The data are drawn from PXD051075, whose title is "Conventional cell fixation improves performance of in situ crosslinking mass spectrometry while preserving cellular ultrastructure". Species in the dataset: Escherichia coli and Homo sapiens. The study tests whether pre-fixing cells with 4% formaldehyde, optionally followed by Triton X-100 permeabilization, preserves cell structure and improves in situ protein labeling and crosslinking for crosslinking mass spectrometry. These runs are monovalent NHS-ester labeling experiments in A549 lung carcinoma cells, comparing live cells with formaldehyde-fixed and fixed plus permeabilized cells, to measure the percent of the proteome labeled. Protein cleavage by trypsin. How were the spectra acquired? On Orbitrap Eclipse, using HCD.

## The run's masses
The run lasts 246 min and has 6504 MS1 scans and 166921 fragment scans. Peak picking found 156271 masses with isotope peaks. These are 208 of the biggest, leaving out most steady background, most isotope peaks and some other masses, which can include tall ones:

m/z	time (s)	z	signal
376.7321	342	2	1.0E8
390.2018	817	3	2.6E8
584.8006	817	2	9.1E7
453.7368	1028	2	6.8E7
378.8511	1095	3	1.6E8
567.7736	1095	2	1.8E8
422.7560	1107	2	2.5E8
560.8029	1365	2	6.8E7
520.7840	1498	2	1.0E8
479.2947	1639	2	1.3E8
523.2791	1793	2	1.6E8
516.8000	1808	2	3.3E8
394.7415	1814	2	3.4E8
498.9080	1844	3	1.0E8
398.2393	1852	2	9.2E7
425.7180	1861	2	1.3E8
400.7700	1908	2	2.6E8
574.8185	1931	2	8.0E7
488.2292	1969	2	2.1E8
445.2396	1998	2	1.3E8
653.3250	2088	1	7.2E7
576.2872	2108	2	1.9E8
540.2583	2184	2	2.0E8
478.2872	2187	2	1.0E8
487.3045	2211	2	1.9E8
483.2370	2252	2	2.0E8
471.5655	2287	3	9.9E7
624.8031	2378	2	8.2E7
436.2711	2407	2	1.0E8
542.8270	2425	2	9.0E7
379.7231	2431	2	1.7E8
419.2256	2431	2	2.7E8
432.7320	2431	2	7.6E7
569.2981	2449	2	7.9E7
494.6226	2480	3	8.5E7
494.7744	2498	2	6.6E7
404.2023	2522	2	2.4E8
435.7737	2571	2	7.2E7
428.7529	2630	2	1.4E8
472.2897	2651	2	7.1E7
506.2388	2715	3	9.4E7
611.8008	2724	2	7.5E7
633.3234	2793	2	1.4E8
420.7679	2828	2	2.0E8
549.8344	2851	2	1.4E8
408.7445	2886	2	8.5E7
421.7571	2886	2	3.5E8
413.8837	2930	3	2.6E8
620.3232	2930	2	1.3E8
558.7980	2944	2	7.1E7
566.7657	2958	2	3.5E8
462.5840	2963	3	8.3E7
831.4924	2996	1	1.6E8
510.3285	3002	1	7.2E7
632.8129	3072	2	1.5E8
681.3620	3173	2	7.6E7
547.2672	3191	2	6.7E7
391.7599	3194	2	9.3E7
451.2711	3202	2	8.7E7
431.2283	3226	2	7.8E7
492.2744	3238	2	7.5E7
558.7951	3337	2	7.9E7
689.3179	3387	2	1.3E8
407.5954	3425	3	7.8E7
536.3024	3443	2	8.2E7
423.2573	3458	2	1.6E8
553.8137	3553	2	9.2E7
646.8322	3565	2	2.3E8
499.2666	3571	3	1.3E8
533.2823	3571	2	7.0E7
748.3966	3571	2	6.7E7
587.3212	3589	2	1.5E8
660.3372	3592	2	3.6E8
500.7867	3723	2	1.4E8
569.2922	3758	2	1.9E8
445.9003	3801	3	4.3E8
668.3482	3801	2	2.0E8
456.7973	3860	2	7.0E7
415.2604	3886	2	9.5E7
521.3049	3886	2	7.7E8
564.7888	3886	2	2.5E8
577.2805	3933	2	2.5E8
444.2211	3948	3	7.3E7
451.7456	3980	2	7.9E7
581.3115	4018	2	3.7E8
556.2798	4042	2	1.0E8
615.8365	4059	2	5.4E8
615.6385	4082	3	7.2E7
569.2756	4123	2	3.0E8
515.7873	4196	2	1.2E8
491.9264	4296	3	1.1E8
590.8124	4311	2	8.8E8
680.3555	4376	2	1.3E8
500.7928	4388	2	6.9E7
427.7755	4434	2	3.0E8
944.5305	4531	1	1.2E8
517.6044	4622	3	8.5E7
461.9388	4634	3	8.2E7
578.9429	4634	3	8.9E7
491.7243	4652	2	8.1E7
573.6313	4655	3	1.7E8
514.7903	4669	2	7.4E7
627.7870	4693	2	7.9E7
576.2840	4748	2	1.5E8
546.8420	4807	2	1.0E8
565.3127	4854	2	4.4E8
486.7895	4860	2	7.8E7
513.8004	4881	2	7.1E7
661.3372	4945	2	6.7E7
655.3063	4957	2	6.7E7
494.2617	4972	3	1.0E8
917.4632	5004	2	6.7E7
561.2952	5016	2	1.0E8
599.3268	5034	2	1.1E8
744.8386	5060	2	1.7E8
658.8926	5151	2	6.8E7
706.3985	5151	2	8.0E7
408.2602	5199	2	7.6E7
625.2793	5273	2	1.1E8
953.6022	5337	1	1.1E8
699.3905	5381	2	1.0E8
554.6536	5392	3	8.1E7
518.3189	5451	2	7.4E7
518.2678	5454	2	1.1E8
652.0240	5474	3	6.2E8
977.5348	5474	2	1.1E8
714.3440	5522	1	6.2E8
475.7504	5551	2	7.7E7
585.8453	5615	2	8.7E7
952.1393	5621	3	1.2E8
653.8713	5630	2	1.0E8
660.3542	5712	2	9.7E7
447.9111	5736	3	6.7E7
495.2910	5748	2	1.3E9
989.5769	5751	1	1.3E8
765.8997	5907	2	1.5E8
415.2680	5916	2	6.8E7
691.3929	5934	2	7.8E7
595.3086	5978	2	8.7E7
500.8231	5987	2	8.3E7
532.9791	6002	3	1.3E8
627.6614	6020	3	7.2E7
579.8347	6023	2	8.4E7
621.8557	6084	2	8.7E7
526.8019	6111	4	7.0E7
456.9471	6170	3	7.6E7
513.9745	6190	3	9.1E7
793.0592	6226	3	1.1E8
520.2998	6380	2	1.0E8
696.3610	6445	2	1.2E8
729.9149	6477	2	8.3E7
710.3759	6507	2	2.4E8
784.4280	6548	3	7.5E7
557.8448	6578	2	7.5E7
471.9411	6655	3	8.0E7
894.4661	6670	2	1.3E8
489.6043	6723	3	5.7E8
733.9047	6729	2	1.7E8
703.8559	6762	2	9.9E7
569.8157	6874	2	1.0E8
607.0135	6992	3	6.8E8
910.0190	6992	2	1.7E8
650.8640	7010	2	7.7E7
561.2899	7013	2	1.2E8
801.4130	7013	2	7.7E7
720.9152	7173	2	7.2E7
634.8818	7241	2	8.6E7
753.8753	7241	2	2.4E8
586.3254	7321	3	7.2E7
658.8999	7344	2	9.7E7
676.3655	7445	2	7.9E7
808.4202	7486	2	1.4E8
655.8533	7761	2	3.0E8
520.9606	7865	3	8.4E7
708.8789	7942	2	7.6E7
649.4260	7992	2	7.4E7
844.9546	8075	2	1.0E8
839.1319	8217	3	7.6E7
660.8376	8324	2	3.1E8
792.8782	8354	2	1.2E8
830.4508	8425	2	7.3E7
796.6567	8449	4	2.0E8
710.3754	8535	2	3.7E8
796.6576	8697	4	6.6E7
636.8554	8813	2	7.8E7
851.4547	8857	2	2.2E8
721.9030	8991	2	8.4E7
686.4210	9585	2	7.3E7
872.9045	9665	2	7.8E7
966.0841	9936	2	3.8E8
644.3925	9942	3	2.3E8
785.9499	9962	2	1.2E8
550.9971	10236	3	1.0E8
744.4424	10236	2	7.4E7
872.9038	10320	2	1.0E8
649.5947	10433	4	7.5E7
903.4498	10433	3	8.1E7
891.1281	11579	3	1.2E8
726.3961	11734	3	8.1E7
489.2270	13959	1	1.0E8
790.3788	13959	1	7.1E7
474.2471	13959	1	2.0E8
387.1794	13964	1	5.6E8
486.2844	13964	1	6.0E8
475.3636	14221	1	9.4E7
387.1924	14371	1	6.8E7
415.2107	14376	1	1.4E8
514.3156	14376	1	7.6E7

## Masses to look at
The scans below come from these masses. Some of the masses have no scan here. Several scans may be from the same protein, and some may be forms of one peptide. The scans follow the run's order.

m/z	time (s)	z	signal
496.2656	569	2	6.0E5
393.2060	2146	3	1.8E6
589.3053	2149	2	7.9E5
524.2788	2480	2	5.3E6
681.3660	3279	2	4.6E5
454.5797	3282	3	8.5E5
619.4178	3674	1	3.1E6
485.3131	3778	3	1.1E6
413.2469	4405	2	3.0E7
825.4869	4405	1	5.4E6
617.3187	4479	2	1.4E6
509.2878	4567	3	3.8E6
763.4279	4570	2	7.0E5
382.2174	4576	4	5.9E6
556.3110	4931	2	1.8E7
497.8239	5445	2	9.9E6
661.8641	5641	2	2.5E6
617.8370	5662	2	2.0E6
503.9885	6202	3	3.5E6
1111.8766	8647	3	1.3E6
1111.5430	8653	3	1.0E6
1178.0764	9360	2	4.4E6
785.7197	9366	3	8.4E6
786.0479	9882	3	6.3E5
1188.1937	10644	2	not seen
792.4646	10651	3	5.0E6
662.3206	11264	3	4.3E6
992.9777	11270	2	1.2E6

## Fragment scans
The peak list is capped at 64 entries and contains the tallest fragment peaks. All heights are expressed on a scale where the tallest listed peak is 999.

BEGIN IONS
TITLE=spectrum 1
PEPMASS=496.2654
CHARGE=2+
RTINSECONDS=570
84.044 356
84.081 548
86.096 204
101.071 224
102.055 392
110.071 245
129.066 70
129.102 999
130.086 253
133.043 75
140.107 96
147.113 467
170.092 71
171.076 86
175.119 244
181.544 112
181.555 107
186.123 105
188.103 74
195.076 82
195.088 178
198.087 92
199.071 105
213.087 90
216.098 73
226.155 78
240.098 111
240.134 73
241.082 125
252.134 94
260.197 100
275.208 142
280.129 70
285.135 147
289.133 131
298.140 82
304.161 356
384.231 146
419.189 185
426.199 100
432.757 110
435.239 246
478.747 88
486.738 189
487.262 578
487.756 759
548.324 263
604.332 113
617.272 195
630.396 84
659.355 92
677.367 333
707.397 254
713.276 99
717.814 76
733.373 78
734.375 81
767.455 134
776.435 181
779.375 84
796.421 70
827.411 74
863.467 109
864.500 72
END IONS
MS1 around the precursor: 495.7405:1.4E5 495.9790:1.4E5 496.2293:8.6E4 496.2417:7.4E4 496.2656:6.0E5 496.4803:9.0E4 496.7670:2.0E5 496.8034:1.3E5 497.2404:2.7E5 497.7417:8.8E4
Assigned peaks:
84.044 E-18 immonium
84.081 K-17 immonium
86.096 L/I immonium
101.071 a1
102.055 E immonium
129.102 y1-18
130.086 y1-17
133.043 C(cam) immonium
147.113 y1
188.103 a2
198.087 b2-18
199.071 b2-17
216.098 b2
275.208 y2
298.140 b3-17
426.199 b4-18
435.239 y3
487.262 prec-18(2+)
487.756 prec-17(2+)
548.324 y4
659.355 y5-18
677.367 y5
776.435 y6
827.411 b7-18
863.467 y7
Suggested sequence: QSVELC[Carbamidomethyl]KK
Estimated confidence: 99%

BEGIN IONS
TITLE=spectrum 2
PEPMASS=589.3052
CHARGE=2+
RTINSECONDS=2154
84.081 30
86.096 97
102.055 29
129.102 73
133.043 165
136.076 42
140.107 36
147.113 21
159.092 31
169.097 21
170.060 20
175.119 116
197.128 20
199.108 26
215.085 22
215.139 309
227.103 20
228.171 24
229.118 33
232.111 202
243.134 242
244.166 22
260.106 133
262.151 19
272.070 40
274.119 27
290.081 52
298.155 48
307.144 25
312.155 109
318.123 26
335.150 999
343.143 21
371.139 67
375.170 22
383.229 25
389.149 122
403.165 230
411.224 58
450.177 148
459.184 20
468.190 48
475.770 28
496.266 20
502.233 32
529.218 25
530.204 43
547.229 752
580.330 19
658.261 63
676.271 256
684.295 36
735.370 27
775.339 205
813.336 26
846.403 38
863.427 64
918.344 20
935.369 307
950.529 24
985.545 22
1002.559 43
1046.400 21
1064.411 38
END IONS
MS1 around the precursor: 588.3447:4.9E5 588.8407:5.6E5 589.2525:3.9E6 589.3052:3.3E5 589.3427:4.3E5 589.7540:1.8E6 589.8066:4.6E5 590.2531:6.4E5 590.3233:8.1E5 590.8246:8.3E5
Assigned peaks:
84.081 K-17 immonium
86.096 L/I immonium
102.055 E immonium
129.102 y1-18
133.043 C(cam) immonium
147.113 y1
159.092 W immonium
298.155 b2-17
307.144 y2
496.266 y8(2+)
735.370 y6
846.403 y7-17
863.427 y7
Suggested sequence: WKQSVELC[Carbamidomethyl]K
Estimated confidence: 90%

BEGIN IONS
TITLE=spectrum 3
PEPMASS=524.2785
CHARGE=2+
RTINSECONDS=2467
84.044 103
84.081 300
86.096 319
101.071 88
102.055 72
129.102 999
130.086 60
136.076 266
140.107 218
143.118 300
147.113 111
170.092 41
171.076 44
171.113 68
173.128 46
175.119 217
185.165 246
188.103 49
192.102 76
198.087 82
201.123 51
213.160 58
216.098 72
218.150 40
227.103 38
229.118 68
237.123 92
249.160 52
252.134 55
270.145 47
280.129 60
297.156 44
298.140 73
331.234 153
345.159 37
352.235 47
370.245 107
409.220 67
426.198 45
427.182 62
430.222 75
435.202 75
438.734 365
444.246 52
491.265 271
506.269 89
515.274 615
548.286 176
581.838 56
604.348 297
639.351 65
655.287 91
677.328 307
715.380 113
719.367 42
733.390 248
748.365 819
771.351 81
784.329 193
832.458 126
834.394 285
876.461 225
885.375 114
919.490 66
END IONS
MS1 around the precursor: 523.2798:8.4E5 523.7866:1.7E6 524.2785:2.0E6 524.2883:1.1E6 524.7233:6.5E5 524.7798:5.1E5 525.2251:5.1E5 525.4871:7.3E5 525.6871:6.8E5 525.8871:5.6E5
Against scan 1, the neutral mass is about 56.03 Da heavier. Shared peaks include that scan's b2 and y1. Moved by the same mass: scan 1's y2 to 331.234, y3 to 491.265, y4 to 604.348, y5 to 733.390, y6 to 832.458.
Assigned peaks:
84.044 E-18 immonium
84.081 K-17 immonium
86.096 L/I immonium
101.071 a1
102.055 E immonium
129.102 y1-18
130.086 y1-17
147.113 y1
188.103 a2
198.087 b2-18
216.098 b2
297.156 b3-18
298.140 b3-17
331.234 y2
426.198 b4-18
427.182 b4-17
491.265 y3
515.274 prec-18(2+)
604.348 y4
715.380 y5-18
733.390 y5
832.458 y6
919.490 y7
Suggested sequence: QSVELC[Carbamidomethyl]K[Propionyl]K
Estimated confidence: 90%

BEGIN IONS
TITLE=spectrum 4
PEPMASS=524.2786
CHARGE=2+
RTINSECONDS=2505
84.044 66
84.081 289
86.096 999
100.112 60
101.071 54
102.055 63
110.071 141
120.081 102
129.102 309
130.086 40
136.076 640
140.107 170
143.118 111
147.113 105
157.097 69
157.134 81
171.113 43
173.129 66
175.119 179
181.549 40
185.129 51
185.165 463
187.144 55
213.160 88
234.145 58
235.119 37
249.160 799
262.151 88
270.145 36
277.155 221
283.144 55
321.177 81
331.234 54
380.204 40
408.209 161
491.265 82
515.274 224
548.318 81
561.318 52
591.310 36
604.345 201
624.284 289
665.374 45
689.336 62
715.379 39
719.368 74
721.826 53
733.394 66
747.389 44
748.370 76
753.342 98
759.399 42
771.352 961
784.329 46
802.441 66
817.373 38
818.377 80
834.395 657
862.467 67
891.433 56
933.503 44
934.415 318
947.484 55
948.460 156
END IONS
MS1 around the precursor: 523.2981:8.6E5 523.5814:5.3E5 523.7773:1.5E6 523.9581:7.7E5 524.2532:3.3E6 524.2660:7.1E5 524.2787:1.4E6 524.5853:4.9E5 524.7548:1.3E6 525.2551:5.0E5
Assigned peaks:
86.096 L/I immonium
175.119 y1
185.165 a2
213.160 b2
604.345 y5
719.368 y6
817.373 y7-17
818.377 y7-17+i
834.395 y7
947.484 y8
Suggested sequence: VIDDTNITR as its M+1 isotope
Estimated confidence: 85%
Runners-up: anything else (prob. 15%)

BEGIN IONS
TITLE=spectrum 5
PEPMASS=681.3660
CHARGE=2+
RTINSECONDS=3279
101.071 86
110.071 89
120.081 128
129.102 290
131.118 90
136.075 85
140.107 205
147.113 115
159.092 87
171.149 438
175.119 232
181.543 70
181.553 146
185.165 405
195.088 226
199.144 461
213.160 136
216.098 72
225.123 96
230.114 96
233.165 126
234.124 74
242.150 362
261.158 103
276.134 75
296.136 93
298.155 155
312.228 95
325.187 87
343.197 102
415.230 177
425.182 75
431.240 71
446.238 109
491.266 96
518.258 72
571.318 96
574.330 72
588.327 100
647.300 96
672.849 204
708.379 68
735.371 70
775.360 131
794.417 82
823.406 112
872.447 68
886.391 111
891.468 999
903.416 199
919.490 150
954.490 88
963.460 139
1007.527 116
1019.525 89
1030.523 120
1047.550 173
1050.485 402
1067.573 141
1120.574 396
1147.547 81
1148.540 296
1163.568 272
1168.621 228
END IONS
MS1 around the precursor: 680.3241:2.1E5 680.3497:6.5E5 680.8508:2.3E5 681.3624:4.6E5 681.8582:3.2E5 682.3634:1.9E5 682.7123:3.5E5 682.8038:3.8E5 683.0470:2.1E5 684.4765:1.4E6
Assigned peaks:
101.071 Q immonium
136.075 Y immonium
175.119 y1
225.123 b2-17
242.150 b2
325.187 b3-18
343.197 b3
446.238 y8(2+)
574.330 y5
672.849 prec-17(2+)
794.417 y7
891.468 y8
1019.525 y9
1120.574 y10
Suggested sequence: IQTQPGYANTLR
Estimated confidence: 75%
Runners-up: anything else (prob. 25%)

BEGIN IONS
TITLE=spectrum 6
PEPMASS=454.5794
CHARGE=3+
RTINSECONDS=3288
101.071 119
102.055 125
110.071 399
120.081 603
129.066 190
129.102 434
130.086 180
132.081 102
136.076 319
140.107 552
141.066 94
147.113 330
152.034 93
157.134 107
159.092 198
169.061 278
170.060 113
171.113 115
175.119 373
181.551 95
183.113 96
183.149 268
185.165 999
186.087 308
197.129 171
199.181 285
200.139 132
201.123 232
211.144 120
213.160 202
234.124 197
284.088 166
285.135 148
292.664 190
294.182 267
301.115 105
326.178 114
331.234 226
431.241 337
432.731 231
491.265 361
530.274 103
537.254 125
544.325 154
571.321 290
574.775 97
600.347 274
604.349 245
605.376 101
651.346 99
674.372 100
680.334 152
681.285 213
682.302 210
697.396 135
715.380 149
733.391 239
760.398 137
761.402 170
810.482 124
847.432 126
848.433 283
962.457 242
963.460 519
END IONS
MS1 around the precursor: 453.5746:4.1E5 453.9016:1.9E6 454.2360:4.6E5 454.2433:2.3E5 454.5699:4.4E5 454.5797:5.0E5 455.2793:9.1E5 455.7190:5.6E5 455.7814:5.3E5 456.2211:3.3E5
Assigned peaks:
101.071 Q immonium
102.055 E immonium
129.102 y1-18
130.086 y1-17
147.113 y1
159.092 W immonium
331.234 y2
491.265 y3
530.274 b4
604.349 y4
715.380 y5-18
733.391 y5
Suggested sequence: WKQSVELC[Carbamidomethyl]K[Propionyl]K
Estimated confidence: 40%
Runners-up: anything else (prob. 60%)

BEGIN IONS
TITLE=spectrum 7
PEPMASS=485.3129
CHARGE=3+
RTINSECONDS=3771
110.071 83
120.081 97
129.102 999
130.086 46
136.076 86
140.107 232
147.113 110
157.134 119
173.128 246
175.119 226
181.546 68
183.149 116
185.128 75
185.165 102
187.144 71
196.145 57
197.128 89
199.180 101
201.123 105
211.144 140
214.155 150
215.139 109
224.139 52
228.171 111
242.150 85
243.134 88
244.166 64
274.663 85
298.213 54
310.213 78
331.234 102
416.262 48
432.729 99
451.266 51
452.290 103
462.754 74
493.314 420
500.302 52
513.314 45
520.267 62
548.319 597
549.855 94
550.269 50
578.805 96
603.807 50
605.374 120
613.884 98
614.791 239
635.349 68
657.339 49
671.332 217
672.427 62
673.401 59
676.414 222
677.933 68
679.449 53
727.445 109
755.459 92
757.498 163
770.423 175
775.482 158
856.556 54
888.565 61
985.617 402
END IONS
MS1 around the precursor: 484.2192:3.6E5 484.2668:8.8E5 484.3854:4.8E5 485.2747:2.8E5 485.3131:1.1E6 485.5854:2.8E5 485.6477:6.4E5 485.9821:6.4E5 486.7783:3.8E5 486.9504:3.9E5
Assigned peaks:
136.076 Y immonium
175.119 y1
211.144 b2-17
228.171 b2
274.663 y4(2+)
310.213 int PLV
451.266 y3
452.290 b4-17
493.314 y8(2+)
548.319 y4
549.855 y9(2+)
605.374 y10-17(2+)
613.884 y10(2+)
676.414 y5
677.933 y11(2+)
679.449 b6
775.482 y6
888.565 y7
985.617 y8
Suggested sequence: VKQLPLVKPYLR
Estimated confidence: 99%

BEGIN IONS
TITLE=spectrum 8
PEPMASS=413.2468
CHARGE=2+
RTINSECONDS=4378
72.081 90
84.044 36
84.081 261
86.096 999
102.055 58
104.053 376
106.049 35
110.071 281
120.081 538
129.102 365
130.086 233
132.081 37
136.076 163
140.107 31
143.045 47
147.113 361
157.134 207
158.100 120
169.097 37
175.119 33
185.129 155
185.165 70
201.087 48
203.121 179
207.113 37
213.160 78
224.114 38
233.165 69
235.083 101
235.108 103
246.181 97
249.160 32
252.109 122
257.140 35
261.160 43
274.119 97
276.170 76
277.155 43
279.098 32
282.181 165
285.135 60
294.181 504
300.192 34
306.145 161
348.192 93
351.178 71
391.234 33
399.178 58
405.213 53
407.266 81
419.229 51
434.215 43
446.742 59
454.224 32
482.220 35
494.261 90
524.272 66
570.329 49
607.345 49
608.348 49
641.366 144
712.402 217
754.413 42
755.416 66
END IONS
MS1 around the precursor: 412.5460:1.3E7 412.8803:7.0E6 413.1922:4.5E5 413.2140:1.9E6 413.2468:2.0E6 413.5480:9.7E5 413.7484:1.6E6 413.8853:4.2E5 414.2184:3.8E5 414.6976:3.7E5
Assigned peaks:
84.081 K-17 immonium
86.096 L/I immonium
120.081 F immonium
129.102 y1-18
130.086 y1-17
136.076 Y immonium
147.113 y1
157.134 a2
185.129 b2
207.113 int AY-28
233.165 int LF-28
235.108 int AY
261.160 int LF
276.170 y2-18
277.155 y2-17
294.181 y2
306.145 int AAY
348.192 y6-17(2+)
391.234 a4
407.266 y3
419.229 b4
570.329 y4
641.366 y5
712.402 y6
Suggested sequence: IAAYLFK
Estimated confidence: 99%
Probable co-eluting peptide: MVNHFIAEFK (3+), giving b4 482.220, y4 494.261, y5 607.345, y6 754.413

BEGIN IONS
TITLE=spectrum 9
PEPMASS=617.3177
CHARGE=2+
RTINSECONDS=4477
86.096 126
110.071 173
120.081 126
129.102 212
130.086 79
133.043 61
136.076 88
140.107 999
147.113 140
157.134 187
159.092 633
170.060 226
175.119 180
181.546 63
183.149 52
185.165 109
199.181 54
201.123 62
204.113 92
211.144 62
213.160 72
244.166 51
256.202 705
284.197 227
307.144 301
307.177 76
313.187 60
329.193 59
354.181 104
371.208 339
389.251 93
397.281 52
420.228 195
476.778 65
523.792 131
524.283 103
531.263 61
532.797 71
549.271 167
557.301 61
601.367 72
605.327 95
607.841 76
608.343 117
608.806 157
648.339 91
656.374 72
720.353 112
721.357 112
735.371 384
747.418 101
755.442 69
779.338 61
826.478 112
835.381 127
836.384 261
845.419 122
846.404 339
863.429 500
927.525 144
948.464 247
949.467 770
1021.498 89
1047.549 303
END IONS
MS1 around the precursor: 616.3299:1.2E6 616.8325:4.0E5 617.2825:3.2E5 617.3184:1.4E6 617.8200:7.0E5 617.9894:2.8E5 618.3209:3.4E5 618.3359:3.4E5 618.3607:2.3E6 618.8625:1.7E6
Relative to scan 2, the neutral mass is about 56.02 Da heavier. Shared peaks include that scan's y1, y2, y6 and y7. Moved by the same mass, divided by the ion's charge: that scan's y8(2+) to 524.283.
Assigned peaks:
86.096 L/I immonium
129.102 y1-18
130.086 y1-17
133.043 C(cam) immonium
147.113 y1
159.092 W immonium
307.144 y2
354.181 b2-17
371.208 b2
420.228 y3
524.283 y8(2+)
531.263 y4-18
549.271 y4
608.806 prec-17(2+)
648.339 y5
735.371 y6
845.419 y7-18
846.404 y7-17
863.429 y7
1047.549 y8
Suggested sequence: WK[Propionyl]QSVELC[Carbamidomethyl]K
Estimated confidence: 90%

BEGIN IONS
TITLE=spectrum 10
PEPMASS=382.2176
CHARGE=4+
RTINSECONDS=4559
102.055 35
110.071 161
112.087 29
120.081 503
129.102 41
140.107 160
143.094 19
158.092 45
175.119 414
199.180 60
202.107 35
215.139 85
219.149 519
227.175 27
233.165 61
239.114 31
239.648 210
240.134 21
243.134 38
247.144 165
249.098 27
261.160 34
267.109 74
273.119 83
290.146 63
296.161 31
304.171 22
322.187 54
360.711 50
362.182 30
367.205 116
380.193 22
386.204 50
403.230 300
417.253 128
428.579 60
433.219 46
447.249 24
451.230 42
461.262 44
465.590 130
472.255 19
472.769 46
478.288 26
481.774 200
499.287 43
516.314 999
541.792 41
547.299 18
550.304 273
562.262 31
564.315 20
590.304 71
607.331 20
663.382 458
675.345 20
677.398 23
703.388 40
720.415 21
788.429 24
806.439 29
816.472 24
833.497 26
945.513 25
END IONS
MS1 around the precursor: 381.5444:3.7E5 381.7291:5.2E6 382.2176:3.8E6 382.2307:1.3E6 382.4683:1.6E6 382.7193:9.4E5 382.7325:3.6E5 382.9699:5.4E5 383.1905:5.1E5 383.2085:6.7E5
Assigned peaks:
102.055 E immonium
110.071 H immonium
112.087 R-17 immonium
120.081 F immonium
158.092 y1-17
175.119 y1
199.180 int LI-28
215.139 a2
227.175 int LI
239.114 int HE-28
239.648 y3(2+)
243.134 b2
249.098 int HE-18
267.109 int HE
304.171 y4(2+)
322.187 int K[Propionyl]H
360.711 y5(2+)
362.182 int HEL-18
367.205 y8(3+)
380.193 int HEL
417.253 y6(2+)
428.579 y9(3+)
433.219 int EFR
451.230 int EK[Propionyl]H
461.262 y3-17
472.769 y7-18(2+)
478.288 y3
481.774 y7(2+)
541.792 y8-17(2+)
550.304 y8(2+)
564.315 b4
590.304 y4-17
607.331 y4
675.345 b5-18
703.388 y5-17
720.415 y5
788.429 b6-18
806.439 b6
816.472 y6-17
833.497 y6
945.513 y7-17
Suggested sequence: LEK[Propionyl]HELIEFRR
Estimated confidence: 85%
Runners-up: anything else (prob. 15%)

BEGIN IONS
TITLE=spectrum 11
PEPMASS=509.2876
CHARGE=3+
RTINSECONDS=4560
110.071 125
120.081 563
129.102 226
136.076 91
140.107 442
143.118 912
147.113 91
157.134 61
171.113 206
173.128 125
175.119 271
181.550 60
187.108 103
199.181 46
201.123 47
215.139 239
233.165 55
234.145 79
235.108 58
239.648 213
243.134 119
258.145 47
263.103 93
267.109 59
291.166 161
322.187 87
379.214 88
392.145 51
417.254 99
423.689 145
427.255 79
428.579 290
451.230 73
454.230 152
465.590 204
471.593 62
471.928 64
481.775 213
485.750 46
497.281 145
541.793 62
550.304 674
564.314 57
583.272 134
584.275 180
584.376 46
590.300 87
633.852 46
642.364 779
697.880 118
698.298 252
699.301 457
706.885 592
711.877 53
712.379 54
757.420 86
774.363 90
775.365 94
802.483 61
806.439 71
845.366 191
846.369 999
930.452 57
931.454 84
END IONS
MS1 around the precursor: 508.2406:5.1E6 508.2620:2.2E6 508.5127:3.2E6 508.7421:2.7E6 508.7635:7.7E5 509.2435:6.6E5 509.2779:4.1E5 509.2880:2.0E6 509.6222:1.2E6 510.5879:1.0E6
The same neutral mass as scan 10, at another charge and at about the same time. Shared peaks include that scan's b4, b6, y1, y3(2+), y6(2+), y7(2+), y8(2+) and y9(3+).
Assigned peaks:
110.071 H immonium
120.081 F immonium
175.119 y1
215.139 a2
239.648 y3(2+)
243.134 b2
417.254 y6(2+)
427.255 b3
428.579 y9(3+)
451.230 int EK[Propionyl]H
471.593 y10(3+)
471.928 y10(3+)+i
481.775 y7(2+)
541.793 y8-17(2+)
550.304 y8(2+)
564.314 b4
590.300 y4-17
633.852 y9-17(2+)
642.364 y9(2+)
697.880 y10-18(2+)
706.885 y10(2+)
806.439 b6
Suggested sequence: LEK[Propionyl]HELIEFRR
Estimated confidence: 90%

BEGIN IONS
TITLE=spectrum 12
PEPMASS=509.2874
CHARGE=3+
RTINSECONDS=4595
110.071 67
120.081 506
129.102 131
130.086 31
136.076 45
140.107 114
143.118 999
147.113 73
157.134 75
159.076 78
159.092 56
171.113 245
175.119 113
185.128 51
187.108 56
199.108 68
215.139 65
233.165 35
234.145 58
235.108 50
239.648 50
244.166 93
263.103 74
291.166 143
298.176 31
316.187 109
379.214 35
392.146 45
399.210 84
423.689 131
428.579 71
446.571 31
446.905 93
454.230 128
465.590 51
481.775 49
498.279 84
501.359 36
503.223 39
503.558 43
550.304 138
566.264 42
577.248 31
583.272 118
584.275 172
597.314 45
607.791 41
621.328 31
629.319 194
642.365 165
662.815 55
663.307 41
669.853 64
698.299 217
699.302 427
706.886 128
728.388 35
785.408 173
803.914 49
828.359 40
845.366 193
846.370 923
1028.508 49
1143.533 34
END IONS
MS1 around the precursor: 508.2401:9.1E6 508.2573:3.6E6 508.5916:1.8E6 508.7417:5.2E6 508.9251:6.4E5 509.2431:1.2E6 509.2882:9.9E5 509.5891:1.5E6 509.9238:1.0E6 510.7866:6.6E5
Same precursor as scan 11. Recurring here: that scan's y1, y3(2+), y7(2+), y8(2+), y9(2+), y9(3+) and y10(2+).
Assigned peaks:
110.071 H immonium
120.081 F immonium
175.119 y1
215.139 a2
239.648 y3(2+)
428.579 y9(3+)
481.775 y7(2+)
550.304 y8(2+)
642.365 y9(2+)
706.886 y10(2+)
Suggested sequence: LEK[Propionyl]HELIEFRR
Estimated confidence: 75%
Runners-up: anything else (prob. 25%)

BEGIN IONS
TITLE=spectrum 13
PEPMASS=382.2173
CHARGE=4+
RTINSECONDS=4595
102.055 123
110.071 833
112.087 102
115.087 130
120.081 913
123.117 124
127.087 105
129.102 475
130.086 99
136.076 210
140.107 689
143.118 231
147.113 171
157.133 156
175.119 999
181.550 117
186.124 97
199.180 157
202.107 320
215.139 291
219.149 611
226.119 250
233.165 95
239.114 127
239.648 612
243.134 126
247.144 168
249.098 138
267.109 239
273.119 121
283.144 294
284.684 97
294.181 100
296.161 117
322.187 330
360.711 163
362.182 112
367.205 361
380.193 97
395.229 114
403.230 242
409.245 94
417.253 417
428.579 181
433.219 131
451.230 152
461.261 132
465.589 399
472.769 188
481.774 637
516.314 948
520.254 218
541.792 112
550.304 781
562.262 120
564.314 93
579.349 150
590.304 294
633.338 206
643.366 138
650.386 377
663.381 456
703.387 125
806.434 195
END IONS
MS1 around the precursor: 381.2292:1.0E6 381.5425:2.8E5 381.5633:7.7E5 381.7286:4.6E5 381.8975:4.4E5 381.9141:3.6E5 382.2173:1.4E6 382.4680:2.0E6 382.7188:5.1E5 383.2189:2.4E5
Same neutral mass as scan 11, in a different charge state. Recurring here: that scan's b4, b6, y1, y3(2+), y6(2+), y7(2+), y8(2+) and y9(3+).
Assigned peaks:
102.055 E immonium
110.071 H immonium
112.087 R-17 immonium
120.081 F immonium
175.119 y1
215.139 a2
239.114 int HE-28
239.648 y3(2+)
243.134 b2
249.098 int HE-18
267.109 int HE
322.187 int K[Propionyl]H
360.711 y5(2+)
362.182 int HEL-18
367.205 y8(3+)
380.193 int HEL
409.245 b3-18
417.253 y6(2+)
428.579 y9(3+)
433.219 int EFR
451.230 int EK[Propionyl]H
461.261 y3-17
472.769 y7-18(2+)
481.774 y7(2+)
541.792 y8-17(2+)
550.304 y8(2+)
564.314 b4
590.304 y4-17
703.387 y5-17
806.434 b6
Suggested sequence: LEK[Propionyl]HELIEFRR
Estimated confidence: 90%

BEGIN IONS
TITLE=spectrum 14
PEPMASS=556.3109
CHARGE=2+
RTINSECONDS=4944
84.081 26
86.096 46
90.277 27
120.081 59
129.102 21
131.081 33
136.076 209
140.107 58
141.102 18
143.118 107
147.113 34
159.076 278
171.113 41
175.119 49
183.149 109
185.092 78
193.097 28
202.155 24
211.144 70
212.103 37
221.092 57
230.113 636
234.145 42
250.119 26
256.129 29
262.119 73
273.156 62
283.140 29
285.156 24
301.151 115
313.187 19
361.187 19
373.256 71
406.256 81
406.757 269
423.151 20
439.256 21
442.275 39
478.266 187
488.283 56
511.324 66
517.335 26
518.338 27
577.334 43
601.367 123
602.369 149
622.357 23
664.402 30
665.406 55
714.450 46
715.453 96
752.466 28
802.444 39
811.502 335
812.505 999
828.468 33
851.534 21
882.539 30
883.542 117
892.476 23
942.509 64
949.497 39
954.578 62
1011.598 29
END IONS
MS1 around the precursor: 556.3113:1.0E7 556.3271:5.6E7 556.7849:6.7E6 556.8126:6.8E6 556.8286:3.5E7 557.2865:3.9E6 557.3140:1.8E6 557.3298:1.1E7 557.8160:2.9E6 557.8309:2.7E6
Assigned peaks:
84.081 K-17 immonium
120.081 F immonium
129.102 y1-18
136.076 Y immonium
143.118 a2
147.113 y1
171.113 b2
285.156 b3
517.335 y4
664.402 y5
Suggested sequence: AVNYFSK[Propionyl]VK
Estimated confidence: 40%
Runners-up: anything else (prob. 60%)

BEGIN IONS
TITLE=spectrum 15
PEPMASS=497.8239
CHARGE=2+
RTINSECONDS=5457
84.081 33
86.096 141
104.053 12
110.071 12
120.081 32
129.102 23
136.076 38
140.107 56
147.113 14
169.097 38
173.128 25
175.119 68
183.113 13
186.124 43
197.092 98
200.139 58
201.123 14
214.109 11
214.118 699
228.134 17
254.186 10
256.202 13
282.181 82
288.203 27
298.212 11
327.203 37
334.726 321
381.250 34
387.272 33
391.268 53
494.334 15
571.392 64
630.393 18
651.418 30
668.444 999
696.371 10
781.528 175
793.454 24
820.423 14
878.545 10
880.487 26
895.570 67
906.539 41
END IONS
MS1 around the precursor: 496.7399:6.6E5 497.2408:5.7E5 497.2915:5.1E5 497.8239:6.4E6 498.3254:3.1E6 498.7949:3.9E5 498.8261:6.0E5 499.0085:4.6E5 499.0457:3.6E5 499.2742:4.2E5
Assigned peaks:
86.096 L/I immonium
175.119 y1
186.124 a2
197.092 b2-17
200.139 int NI-28
214.118 b2
228.134 int NI
254.186 int PK[Propionyl]-28
282.181 int PK[Propionyl]
288.203 y2
327.203 b3
334.726 y5(2+)
381.250 int PK[Propionyl]V
387.272 y3
391.268 y6(2+)
494.334 int IPK[Propionyl]V
571.392 y4
651.418 y5-17
668.444 y5
781.528 y6
878.545 y7-17
895.570 y7
Suggested sequence: VNIPK[Propionyl]VLR
Estimated confidence: 90%

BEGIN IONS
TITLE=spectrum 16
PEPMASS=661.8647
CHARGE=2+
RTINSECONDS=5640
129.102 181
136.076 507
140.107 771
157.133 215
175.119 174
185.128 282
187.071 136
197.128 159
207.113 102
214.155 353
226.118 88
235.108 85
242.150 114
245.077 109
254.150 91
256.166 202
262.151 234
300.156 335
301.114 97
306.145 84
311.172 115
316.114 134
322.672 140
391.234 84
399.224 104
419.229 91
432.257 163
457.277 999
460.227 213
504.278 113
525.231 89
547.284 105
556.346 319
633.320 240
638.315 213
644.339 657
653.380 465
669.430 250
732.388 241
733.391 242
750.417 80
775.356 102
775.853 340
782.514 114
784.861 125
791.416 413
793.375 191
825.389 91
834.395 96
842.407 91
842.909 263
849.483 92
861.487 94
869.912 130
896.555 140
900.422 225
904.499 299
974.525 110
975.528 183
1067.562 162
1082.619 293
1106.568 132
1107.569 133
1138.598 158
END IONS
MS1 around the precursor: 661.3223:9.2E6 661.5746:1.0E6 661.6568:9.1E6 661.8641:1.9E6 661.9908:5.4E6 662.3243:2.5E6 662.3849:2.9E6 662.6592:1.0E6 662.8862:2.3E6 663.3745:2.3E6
Compared with scan 8, the neutral mass is about 497.24 Da heavier. Shared peaks include that scan's b2 and b4. Moved by the same mass: scan 8's y2 to 791.416 (y6 here), y3 to 904.499 (y7 here), y4 to 1067.562 (y8 here), y5 to 1138.598 (y9 here).
Assigned peaks:
136.076 Y immonium
157.133 a2
175.119 y1
185.128 b2
256.166 b3
306.145 int AAY
391.234 a4
419.229 b4
432.257 b7(2+)
460.227 y4
791.416 y6
904.499 y7
1067.562 y8
1138.598 y9
Suggested sequence: IAAYLFK[Propionyl]GNNR
Estimated confidence: 90%

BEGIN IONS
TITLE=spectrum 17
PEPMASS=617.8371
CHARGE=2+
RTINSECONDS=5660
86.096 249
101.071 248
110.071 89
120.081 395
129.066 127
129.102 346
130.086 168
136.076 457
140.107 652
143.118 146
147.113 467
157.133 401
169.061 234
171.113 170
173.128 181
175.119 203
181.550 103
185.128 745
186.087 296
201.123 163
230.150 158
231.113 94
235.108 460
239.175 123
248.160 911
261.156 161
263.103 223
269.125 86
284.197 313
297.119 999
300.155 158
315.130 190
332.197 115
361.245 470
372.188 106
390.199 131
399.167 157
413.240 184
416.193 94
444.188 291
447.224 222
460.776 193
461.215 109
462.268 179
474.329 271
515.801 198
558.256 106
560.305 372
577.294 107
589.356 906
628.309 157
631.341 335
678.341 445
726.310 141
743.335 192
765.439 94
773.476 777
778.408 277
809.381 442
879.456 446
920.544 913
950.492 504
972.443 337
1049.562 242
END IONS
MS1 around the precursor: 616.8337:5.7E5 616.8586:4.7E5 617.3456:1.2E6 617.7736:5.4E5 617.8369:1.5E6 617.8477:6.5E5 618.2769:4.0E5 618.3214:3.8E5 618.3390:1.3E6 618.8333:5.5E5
Assigned peaks:
86.096 L/I immonium
101.071 Q immonium
120.081 F immonium
129.102 y1-18
130.086 y1-17
147.113 y1
169.061 b2-18
186.087 int GQ
230.150 y2-18
248.160 y2
297.119 b3-18
300.155 int K[Propionyl]D
315.130 b3
332.197 int FK[Propionyl]
361.245 y3
413.240 int K[Propionyl]DI
444.188 b4-18
447.224 int FK[Propionyl]D
460.776 y7(2+)
474.329 y4
515.801 y8-18(2+)
560.305 int FK[Propionyl]DI
589.356 y5
628.309 b5-18
743.335 b6-18
773.476 y6
920.544 y7
Suggested sequence: EGQFK[Propionyl]DIITK
Estimated confidence: 90%

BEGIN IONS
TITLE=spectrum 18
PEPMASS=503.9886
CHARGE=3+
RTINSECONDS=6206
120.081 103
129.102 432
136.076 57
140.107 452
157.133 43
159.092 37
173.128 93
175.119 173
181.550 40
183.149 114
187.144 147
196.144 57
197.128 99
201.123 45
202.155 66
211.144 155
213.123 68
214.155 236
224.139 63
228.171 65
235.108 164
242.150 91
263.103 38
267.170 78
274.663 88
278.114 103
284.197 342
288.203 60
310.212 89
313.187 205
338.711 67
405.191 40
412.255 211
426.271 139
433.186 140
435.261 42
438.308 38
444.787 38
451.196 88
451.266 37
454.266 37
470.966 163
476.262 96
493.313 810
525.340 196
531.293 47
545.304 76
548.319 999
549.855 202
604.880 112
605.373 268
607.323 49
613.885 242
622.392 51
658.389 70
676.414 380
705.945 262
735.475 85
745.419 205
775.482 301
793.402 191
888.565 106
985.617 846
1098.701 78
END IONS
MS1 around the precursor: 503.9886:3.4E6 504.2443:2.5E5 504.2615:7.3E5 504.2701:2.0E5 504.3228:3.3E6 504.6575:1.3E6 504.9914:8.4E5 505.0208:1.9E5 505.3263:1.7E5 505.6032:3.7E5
Against scan 7, this peptide measures about 56.03 Da heavier. Shared peaks include scan 7's y4(2+), y5, y6, y7, y8, y8(2+), y9(2+) and y10(2+). Shifted by that mass, divided by the ion's charge: scan 7's b2 to 284.197, b6 to 735.475, y11(2+) to 705.945.
Assigned peaks:
136.076 Y immonium
175.119 y1
183.149 int LP-28
211.144 int LP
214.155 int QL-28
228.171 int VK
242.150 int QL
267.170 b2-17
274.663 y4(2+)
284.197 b2
288.203 y2
310.212 int PLV
313.187 int K[Propionyl]Q
338.711 y5(2+)
412.255 b3
426.271 int K[Propionyl]QL
438.308 int PLVK
444.787 y7(2+)
451.266 y3
470.966 y11(3+)
493.313 y8(2+)
525.340 b4
531.293 y4-17
548.319 y4
549.855 y9(2+)
613.885 y10(2+)
622.392 b5
676.414 y5
705.945 y11(2+)
735.475 b6
775.482 y6
888.565 y7
985.617 y8
1098.701 y9
Suggested sequence: VK[Propionyl]QLPLVKPYLR
Estimated confidence: 90%

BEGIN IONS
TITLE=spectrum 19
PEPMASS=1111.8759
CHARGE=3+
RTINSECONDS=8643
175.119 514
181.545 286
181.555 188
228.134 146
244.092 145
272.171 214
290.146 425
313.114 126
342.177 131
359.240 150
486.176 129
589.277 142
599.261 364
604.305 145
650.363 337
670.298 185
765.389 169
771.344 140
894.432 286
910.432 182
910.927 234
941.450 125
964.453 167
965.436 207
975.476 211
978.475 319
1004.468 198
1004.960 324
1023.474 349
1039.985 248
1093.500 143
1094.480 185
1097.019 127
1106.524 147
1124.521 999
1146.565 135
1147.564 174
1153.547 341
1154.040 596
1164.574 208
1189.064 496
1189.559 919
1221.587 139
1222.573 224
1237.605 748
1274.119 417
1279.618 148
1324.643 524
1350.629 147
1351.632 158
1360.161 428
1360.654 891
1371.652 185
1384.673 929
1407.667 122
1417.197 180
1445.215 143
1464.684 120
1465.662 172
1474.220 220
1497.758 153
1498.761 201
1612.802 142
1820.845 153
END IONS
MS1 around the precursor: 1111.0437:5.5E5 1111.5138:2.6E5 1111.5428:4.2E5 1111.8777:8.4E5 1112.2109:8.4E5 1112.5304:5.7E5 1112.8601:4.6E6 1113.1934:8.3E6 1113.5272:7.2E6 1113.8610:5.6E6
Assigned peaks:
175.119 y1
342.177 int VQN
359.240 y3
650.363 y5
765.389 y6
894.432 y7
978.475 b8
1023.474 y8
1124.521 y9
1146.565 b10-18
1147.564 b10-18+i
1164.574 b10
1237.605 y10
1384.673 y11
1407.667 b12
1497.758 y12
1498.761 y12+i
Suggested sequence: SVQNHNNK[Propionyl]SVNESLNNLFITEEDYQALR as its M+1 isotope
Estimated confidence: 35%
Runners-up: anything else (prob. 65%)

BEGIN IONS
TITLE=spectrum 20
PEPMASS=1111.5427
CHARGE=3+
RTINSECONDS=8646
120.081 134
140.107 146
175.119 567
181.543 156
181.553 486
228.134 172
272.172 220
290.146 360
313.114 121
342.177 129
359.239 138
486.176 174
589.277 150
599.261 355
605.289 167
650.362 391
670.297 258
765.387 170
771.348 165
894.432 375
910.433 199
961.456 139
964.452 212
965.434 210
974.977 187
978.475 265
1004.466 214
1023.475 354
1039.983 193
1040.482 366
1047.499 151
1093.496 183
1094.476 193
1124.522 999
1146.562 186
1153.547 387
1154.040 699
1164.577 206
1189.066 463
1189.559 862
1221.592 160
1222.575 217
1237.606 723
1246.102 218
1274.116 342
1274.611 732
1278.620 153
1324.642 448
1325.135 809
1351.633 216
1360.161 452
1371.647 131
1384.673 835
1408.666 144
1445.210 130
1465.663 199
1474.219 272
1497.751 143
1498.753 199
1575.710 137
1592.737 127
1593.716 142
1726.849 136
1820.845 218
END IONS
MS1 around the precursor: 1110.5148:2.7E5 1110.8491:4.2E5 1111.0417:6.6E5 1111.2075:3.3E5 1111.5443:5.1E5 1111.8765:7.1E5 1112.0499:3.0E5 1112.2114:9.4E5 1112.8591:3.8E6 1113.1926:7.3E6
Assigned peaks:
120.081 F immonium
175.119 y1
342.177 int VQN
359.239 y3
650.362 y5
765.387 y6
894.432 y7
961.456 b8-17
974.977 b17(2+)
978.475 b8
1023.475 y8
1047.499 b9-18
1124.522 y9
1146.562 b10-18
1164.577 b10
1237.606 y10
1278.620 b11
1384.673 y11
1497.751 y12
1498.753 y12+i
Suggested sequence: SVQNHNNK[Propionyl]SVNESLNNLFITEEDYQALR
Estimated confidence: 40%
Runners-up: anything else (prob. 60%)

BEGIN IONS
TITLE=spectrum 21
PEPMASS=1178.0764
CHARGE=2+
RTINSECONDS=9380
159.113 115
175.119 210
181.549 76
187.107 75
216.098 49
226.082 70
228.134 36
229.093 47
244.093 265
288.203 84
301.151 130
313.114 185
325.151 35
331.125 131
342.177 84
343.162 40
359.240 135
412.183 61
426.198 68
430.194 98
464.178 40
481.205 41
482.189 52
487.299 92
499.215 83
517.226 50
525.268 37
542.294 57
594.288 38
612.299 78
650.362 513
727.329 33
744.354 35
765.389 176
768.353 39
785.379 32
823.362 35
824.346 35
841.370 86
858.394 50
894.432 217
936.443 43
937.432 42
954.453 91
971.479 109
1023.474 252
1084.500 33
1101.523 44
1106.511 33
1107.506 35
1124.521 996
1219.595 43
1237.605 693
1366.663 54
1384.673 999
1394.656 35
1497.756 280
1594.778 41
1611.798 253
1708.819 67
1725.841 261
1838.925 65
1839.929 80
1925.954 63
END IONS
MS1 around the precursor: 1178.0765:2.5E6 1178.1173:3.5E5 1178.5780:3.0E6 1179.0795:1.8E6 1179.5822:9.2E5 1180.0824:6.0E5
Assigned peaks:
159.113 a2
175.119 y1
187.107 b2
216.098 int NE-28
226.082 int NE-18
228.134 int LN
229.093 int NN
244.093 int NE
288.203 y2
301.151 b3
313.114 int NES-18
325.151 int VNE-18
331.125 int NES
342.177 int LNN
343.162 int VNE
359.240 y3
412.183 b4-18
430.194 b4
487.299 y4
499.215 b5-18
517.226 b5
612.299 b6-18
650.362 y5
727.329 b7-17
744.354 b7
765.389 y6
841.370 b8-17
858.394 b8
894.432 y7
954.453 b9-17
971.479 b9
1023.474 y8
1101.523 b10-17
1106.511 y9-18
1107.506 y9-18+i
1124.521 y9
1219.595 y10-18
1237.605 y10
1366.663 y11-18
1384.673 y11
1497.756 y12
1594.778 y13-17
1611.798 y13
1708.819 y14-17
1725.841 y14
1838.925 y15
1839.929 y15+i
1925.954 y16
Suggested sequence: SVNESLNNLFITEEDYQALR
Estimated confidence: 99%

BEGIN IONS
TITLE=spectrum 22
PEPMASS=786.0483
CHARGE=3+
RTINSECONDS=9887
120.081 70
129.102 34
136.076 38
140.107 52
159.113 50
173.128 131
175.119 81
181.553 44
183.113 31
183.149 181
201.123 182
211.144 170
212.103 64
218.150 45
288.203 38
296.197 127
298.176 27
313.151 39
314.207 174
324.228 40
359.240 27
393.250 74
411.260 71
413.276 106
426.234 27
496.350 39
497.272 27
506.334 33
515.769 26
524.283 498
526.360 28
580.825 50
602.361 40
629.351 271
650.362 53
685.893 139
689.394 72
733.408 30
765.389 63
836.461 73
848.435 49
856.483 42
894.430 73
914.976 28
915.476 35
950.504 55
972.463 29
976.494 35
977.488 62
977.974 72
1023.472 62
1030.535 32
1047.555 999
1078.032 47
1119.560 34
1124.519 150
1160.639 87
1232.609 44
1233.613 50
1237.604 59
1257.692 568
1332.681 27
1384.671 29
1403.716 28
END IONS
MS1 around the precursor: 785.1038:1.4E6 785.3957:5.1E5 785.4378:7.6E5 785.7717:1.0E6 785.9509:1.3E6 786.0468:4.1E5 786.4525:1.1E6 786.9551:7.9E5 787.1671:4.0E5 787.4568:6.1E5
Assigned peaks:
120.081 F immonium
136.076 Y immonium
159.113 a2
175.119 y1
288.203 y2
359.240 y3
650.362 y5
765.389 y6
894.430 y7
972.463 b9
1023.472 y8
1124.519 y9
1232.609 b11
1233.613 b11+i
1237.604 y10
1384.671 y11
Suggested sequence: SVNESLN[Deamidated]NLFITEEDYQALR
Estimated confidence: 35%
Runners-up: SVNESLNN[Deamidated]LFITEEDYQALR (prob. 30%); SVN[Deamidated]ESLNNLFITEEDYQALR (prob. 25%); anything else (prob. 10%)

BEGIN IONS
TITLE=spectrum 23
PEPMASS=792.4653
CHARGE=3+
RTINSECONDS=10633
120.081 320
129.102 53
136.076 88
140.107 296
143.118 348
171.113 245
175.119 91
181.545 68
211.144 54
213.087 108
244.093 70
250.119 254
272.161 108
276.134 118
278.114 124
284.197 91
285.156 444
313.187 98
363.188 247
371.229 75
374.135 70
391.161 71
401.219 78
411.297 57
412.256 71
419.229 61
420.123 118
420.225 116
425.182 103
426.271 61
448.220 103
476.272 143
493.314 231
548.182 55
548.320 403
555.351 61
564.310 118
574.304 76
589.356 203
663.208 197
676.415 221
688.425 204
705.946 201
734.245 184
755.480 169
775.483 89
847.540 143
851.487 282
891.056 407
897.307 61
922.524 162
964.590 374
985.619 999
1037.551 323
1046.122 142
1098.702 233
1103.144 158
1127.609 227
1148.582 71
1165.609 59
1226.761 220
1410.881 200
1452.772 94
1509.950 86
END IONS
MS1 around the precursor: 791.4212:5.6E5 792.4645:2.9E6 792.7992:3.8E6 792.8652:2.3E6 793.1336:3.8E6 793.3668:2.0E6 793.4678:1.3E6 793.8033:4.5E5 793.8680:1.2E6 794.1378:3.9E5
Compared with scan 18, the neutral mass is about 865.43 Da heavier. Recurring here: scan 18's y1, y4, y5, y6, y8, y8(2+), y9 and y11(2+).
Assigned peaks:
120.081 F immonium
136.076 Y immonium
143.118 a2
171.113 b2
175.119 y1
211.144 int LP
250.119 int NY-28
272.161 int SK[Propionyl]
278.114 int NY
284.197 int K[Propionyl]V
285.156 b3
313.187 int K[Propionyl]Q
371.229 int SK[Propionyl]V
401.219 int FSK[Propionyl]-18
412.256 int VK[Propionyl]Q
419.229 int FSK[Propionyl]
420.225 a4
425.182 int NYF
426.271 int K[Propionyl]QL
448.220 b4
493.314 y8(2+)
548.320 y4
555.351 int SK[Propionyl]VK[Propionyl]
676.415 y5
705.946 y11(2+)
755.480 y12(2+)
775.483 y6
847.540 y13(2+)
891.056 y14(2+)
964.590 y15(2+)
985.619 y8
1046.122 y16(2+)
1098.702 y9
1103.144 y17(2+)
1226.761 y10
1410.881 y11
1509.950 y12
Suggested sequence: AVNYFSK[Propionyl]VK[Propionyl]QLPLVKPYLR
Estimated confidence: 90%

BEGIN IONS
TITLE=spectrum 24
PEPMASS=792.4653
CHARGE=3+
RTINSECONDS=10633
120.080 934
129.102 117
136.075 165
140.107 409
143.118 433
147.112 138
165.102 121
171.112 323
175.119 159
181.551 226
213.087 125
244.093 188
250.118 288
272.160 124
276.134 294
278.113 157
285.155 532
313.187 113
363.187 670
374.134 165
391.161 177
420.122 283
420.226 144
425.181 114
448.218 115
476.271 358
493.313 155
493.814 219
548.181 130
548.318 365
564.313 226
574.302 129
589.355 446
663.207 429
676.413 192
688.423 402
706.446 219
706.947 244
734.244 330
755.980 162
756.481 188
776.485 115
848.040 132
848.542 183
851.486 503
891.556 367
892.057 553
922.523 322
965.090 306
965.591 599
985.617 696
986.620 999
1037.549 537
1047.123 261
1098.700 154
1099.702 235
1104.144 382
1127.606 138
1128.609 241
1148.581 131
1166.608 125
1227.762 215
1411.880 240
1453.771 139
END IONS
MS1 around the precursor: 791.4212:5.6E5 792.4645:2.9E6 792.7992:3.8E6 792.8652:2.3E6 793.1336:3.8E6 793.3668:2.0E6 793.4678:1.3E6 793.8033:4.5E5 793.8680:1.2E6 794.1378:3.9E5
Assigned peaks:
120.080 F immonium
136.075 Y immonium
143.118 a2
171.112 b2
175.119 y1
285.155 b3
420.226 a4
425.181 int NYF
448.218 b4
493.313 y8(2+)
548.318 y4
676.413 y5
985.617 y8
1098.700 y9
Suggested sequence: AVNYFSK[Propionyl]VK[Propionyl]QLPLVKPYLR
Estimated confidence: 40%
Runners-up: anything else (prob. 60%)

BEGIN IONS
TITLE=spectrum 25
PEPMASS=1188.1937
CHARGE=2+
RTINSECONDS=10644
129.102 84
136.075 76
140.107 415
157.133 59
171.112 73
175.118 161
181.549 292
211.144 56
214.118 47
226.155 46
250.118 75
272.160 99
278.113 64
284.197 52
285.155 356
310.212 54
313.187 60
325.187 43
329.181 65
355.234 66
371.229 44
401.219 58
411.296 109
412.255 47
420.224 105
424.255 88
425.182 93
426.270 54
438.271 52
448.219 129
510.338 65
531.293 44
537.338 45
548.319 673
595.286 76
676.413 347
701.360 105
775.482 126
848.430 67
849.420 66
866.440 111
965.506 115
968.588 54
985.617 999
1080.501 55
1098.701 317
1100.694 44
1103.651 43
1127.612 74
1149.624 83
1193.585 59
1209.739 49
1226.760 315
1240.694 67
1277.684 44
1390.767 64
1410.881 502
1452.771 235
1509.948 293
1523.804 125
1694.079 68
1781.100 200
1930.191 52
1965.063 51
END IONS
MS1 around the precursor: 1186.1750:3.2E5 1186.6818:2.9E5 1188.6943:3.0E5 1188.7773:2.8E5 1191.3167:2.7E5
Same neutral mass as scan 23, in a different charge state and at about the same time. Recurring here: scan 23's y4, y5, y6, y8, y9, y10, y11 and y12.
Assigned peaks:
136.075 Y immonium
171.112 b2
175.118 y1
211.144 int LP
214.118 int VN
226.155 int KP
250.118 int NY-28
272.160 int SK[Propionyl]
278.113 int NY
284.197 int K[Propionyl]V
285.155 b3
310.212 int PLV
313.187 int K[Propionyl]Q
371.229 int SK[Propionyl]V
412.255 int VK[Propionyl]Q
420.224 a4
425.182 int NYF
426.270 int K[Propionyl]QL
448.219 b4
531.293 y4-17
548.319 y4
595.286 b5
676.413 y5
775.482 y6
848.430 b7-18
849.420 b7-17
866.440 b7
965.506 b8
968.588 y8-17
985.617 y8
1098.701 y9
1149.624 b9
1209.739 y10-17
1226.760 y10
1277.684 b10
1390.767 b11
1410.881 y11
1509.948 y12
1694.079 y13
1781.100 y14
Suggested sequence: AVNYFSK[Propionyl]VK[Propionyl]QLPLVKPYLR
Estimated confidence: 90%

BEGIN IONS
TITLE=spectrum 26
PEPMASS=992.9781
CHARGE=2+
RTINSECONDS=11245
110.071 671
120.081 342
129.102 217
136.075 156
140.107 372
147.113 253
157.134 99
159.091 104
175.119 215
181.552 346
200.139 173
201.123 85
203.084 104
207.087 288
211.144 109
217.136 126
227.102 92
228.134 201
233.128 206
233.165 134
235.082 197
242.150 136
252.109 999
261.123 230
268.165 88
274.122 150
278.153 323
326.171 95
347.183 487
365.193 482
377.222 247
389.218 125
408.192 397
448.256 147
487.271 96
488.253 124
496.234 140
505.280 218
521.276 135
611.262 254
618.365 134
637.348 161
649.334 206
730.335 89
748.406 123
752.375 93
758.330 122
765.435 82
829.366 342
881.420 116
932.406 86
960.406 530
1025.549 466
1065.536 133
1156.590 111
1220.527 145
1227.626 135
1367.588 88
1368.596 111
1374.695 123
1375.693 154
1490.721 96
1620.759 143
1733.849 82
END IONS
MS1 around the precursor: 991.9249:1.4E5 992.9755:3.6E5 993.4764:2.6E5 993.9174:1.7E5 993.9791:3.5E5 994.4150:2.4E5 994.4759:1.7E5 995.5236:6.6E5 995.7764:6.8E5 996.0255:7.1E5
Assigned peaks:
110.071 H immonium
120.081 F immonium
129.102 y1-18
136.075 Y immonium
147.113 y1
200.139 int NI-28
203.084 int AM
228.134 int NI
235.082 b2-17
242.150 int IQ
252.109 b2
261.123 y2-17
278.153 y2
347.183 b3-18
365.193 b3
377.222 y3
389.218 int FIQ
408.192 int PYF
487.271 y4-18
488.253 y4-17
496.234 b4
505.280 y4
521.276 int PYFI
611.262 b5
618.365 y5
649.334 int PYFIQ
730.335 a6
748.406 y6-17
758.330 b6
765.435 y6
829.366 b7
932.406 a8
960.406 b8
1025.549 y8
1156.590 y9
1220.527 b10
1227.626 y10
1367.588 b11
1368.596 b11+i
1374.695 y11
1375.693 y11+i
1620.759 y13
1733.849 y14
Suggested sequence: HNIMDFAMPYFIQVMK
Estimated confidence: 99%

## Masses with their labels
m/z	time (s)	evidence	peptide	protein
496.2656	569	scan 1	QSVELC[Carbamidomethyl]KK	CLTC (or a close relative)
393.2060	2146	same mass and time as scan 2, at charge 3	WKQSVELC[Carbamidomethyl]K	CLTC
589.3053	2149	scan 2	WKQSVELC[Carbamidomethyl]K	CLTC
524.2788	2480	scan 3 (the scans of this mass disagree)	QSVELC[Carbamidomethyl]K[Propionyl]K	CLTC (or a close relative)
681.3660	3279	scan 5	IQTQPGYANTLR (uncertain)	SLC25A3, if the peptide is right
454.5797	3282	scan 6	WKQSVELC[Carbamidomethyl]K[Propionyl]K (only a guess)	CLTC, if the peptide is right
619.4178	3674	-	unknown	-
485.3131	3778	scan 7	VKQLPLVKPYLR	CLTC
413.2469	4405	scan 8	IAAYLFK	CLTC
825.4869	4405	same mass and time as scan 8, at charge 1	IAAYLFK	CLTC
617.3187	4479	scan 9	WK[Propionyl]QSVELC[Carbamidomethyl]K	CLTC
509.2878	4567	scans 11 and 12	LEK[Propionyl]HELIEFRR	CLTC
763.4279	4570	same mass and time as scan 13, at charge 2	LEK[Propionyl]HELIEFRR	CLTC
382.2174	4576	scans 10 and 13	LEK[Propionyl]HELIEFRR	CLTC
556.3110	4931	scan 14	AVNYFSK[Propionyl]VK (only a guess)	CLTC, if the peptide is right
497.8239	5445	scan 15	VNIPK[Propionyl]VLR	CLTC (or a close relative)
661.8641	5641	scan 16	IAAYLFK[Propionyl]GNNR	CLTC
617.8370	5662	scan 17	EGQFK[Propionyl]DIITK	CLTC (or a close relative)
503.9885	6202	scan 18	VK[Propionyl]QLPLVKPYLR	CLTC
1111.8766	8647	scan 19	SVQNHNNK[Propionyl]SVNESLNNLFITEEDYQALR as its M+1 isotope (only a guess)	CLTC, if the peptide is right
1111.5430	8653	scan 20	SVQNHNNK[Propionyl]SVNESLNNLFITEEDYQALR (only a guess)	CLTC, if the peptide is right
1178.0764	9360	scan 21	SVNESLNNLFITEEDYQALR	CLTC
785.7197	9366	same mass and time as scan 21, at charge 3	SVNESLNNLFITEEDYQALR	CLTC
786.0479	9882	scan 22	SVNESLN[Deamidated]NLFITEEDYQALR (site uncertain)	CLTC
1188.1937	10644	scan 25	AVNYFSK[Propionyl]VK[Propionyl]QLPLVKPYLR	CLTC
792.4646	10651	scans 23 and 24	AVNYFSK[Propionyl]VK[Propionyl]QLPLVKPYLR	CLTC
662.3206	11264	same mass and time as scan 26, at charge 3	HNIMDFAMPYFIQVMK	CLTC
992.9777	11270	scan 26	HNIMDFAMPYFIQVMK	CLTC

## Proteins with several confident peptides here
- Scans 1, 2, 3, 7, 8, 9, 10, 11, 13, 15, 16, 17, 18, 21, 22, 23, 25 and 26: 11 peptides of Clathrin heavy chain 1 (CLTC, Q00610). These scans cover residues 1343-1350, 1388-1397, 1435-1453, 1462-1481, 1499-1530 and 1589-1604 of its 1675 residues. 3 of the peptides could also come from a close relative. Scans 6, 12, 14, 19, 20 and 24 may belong here too.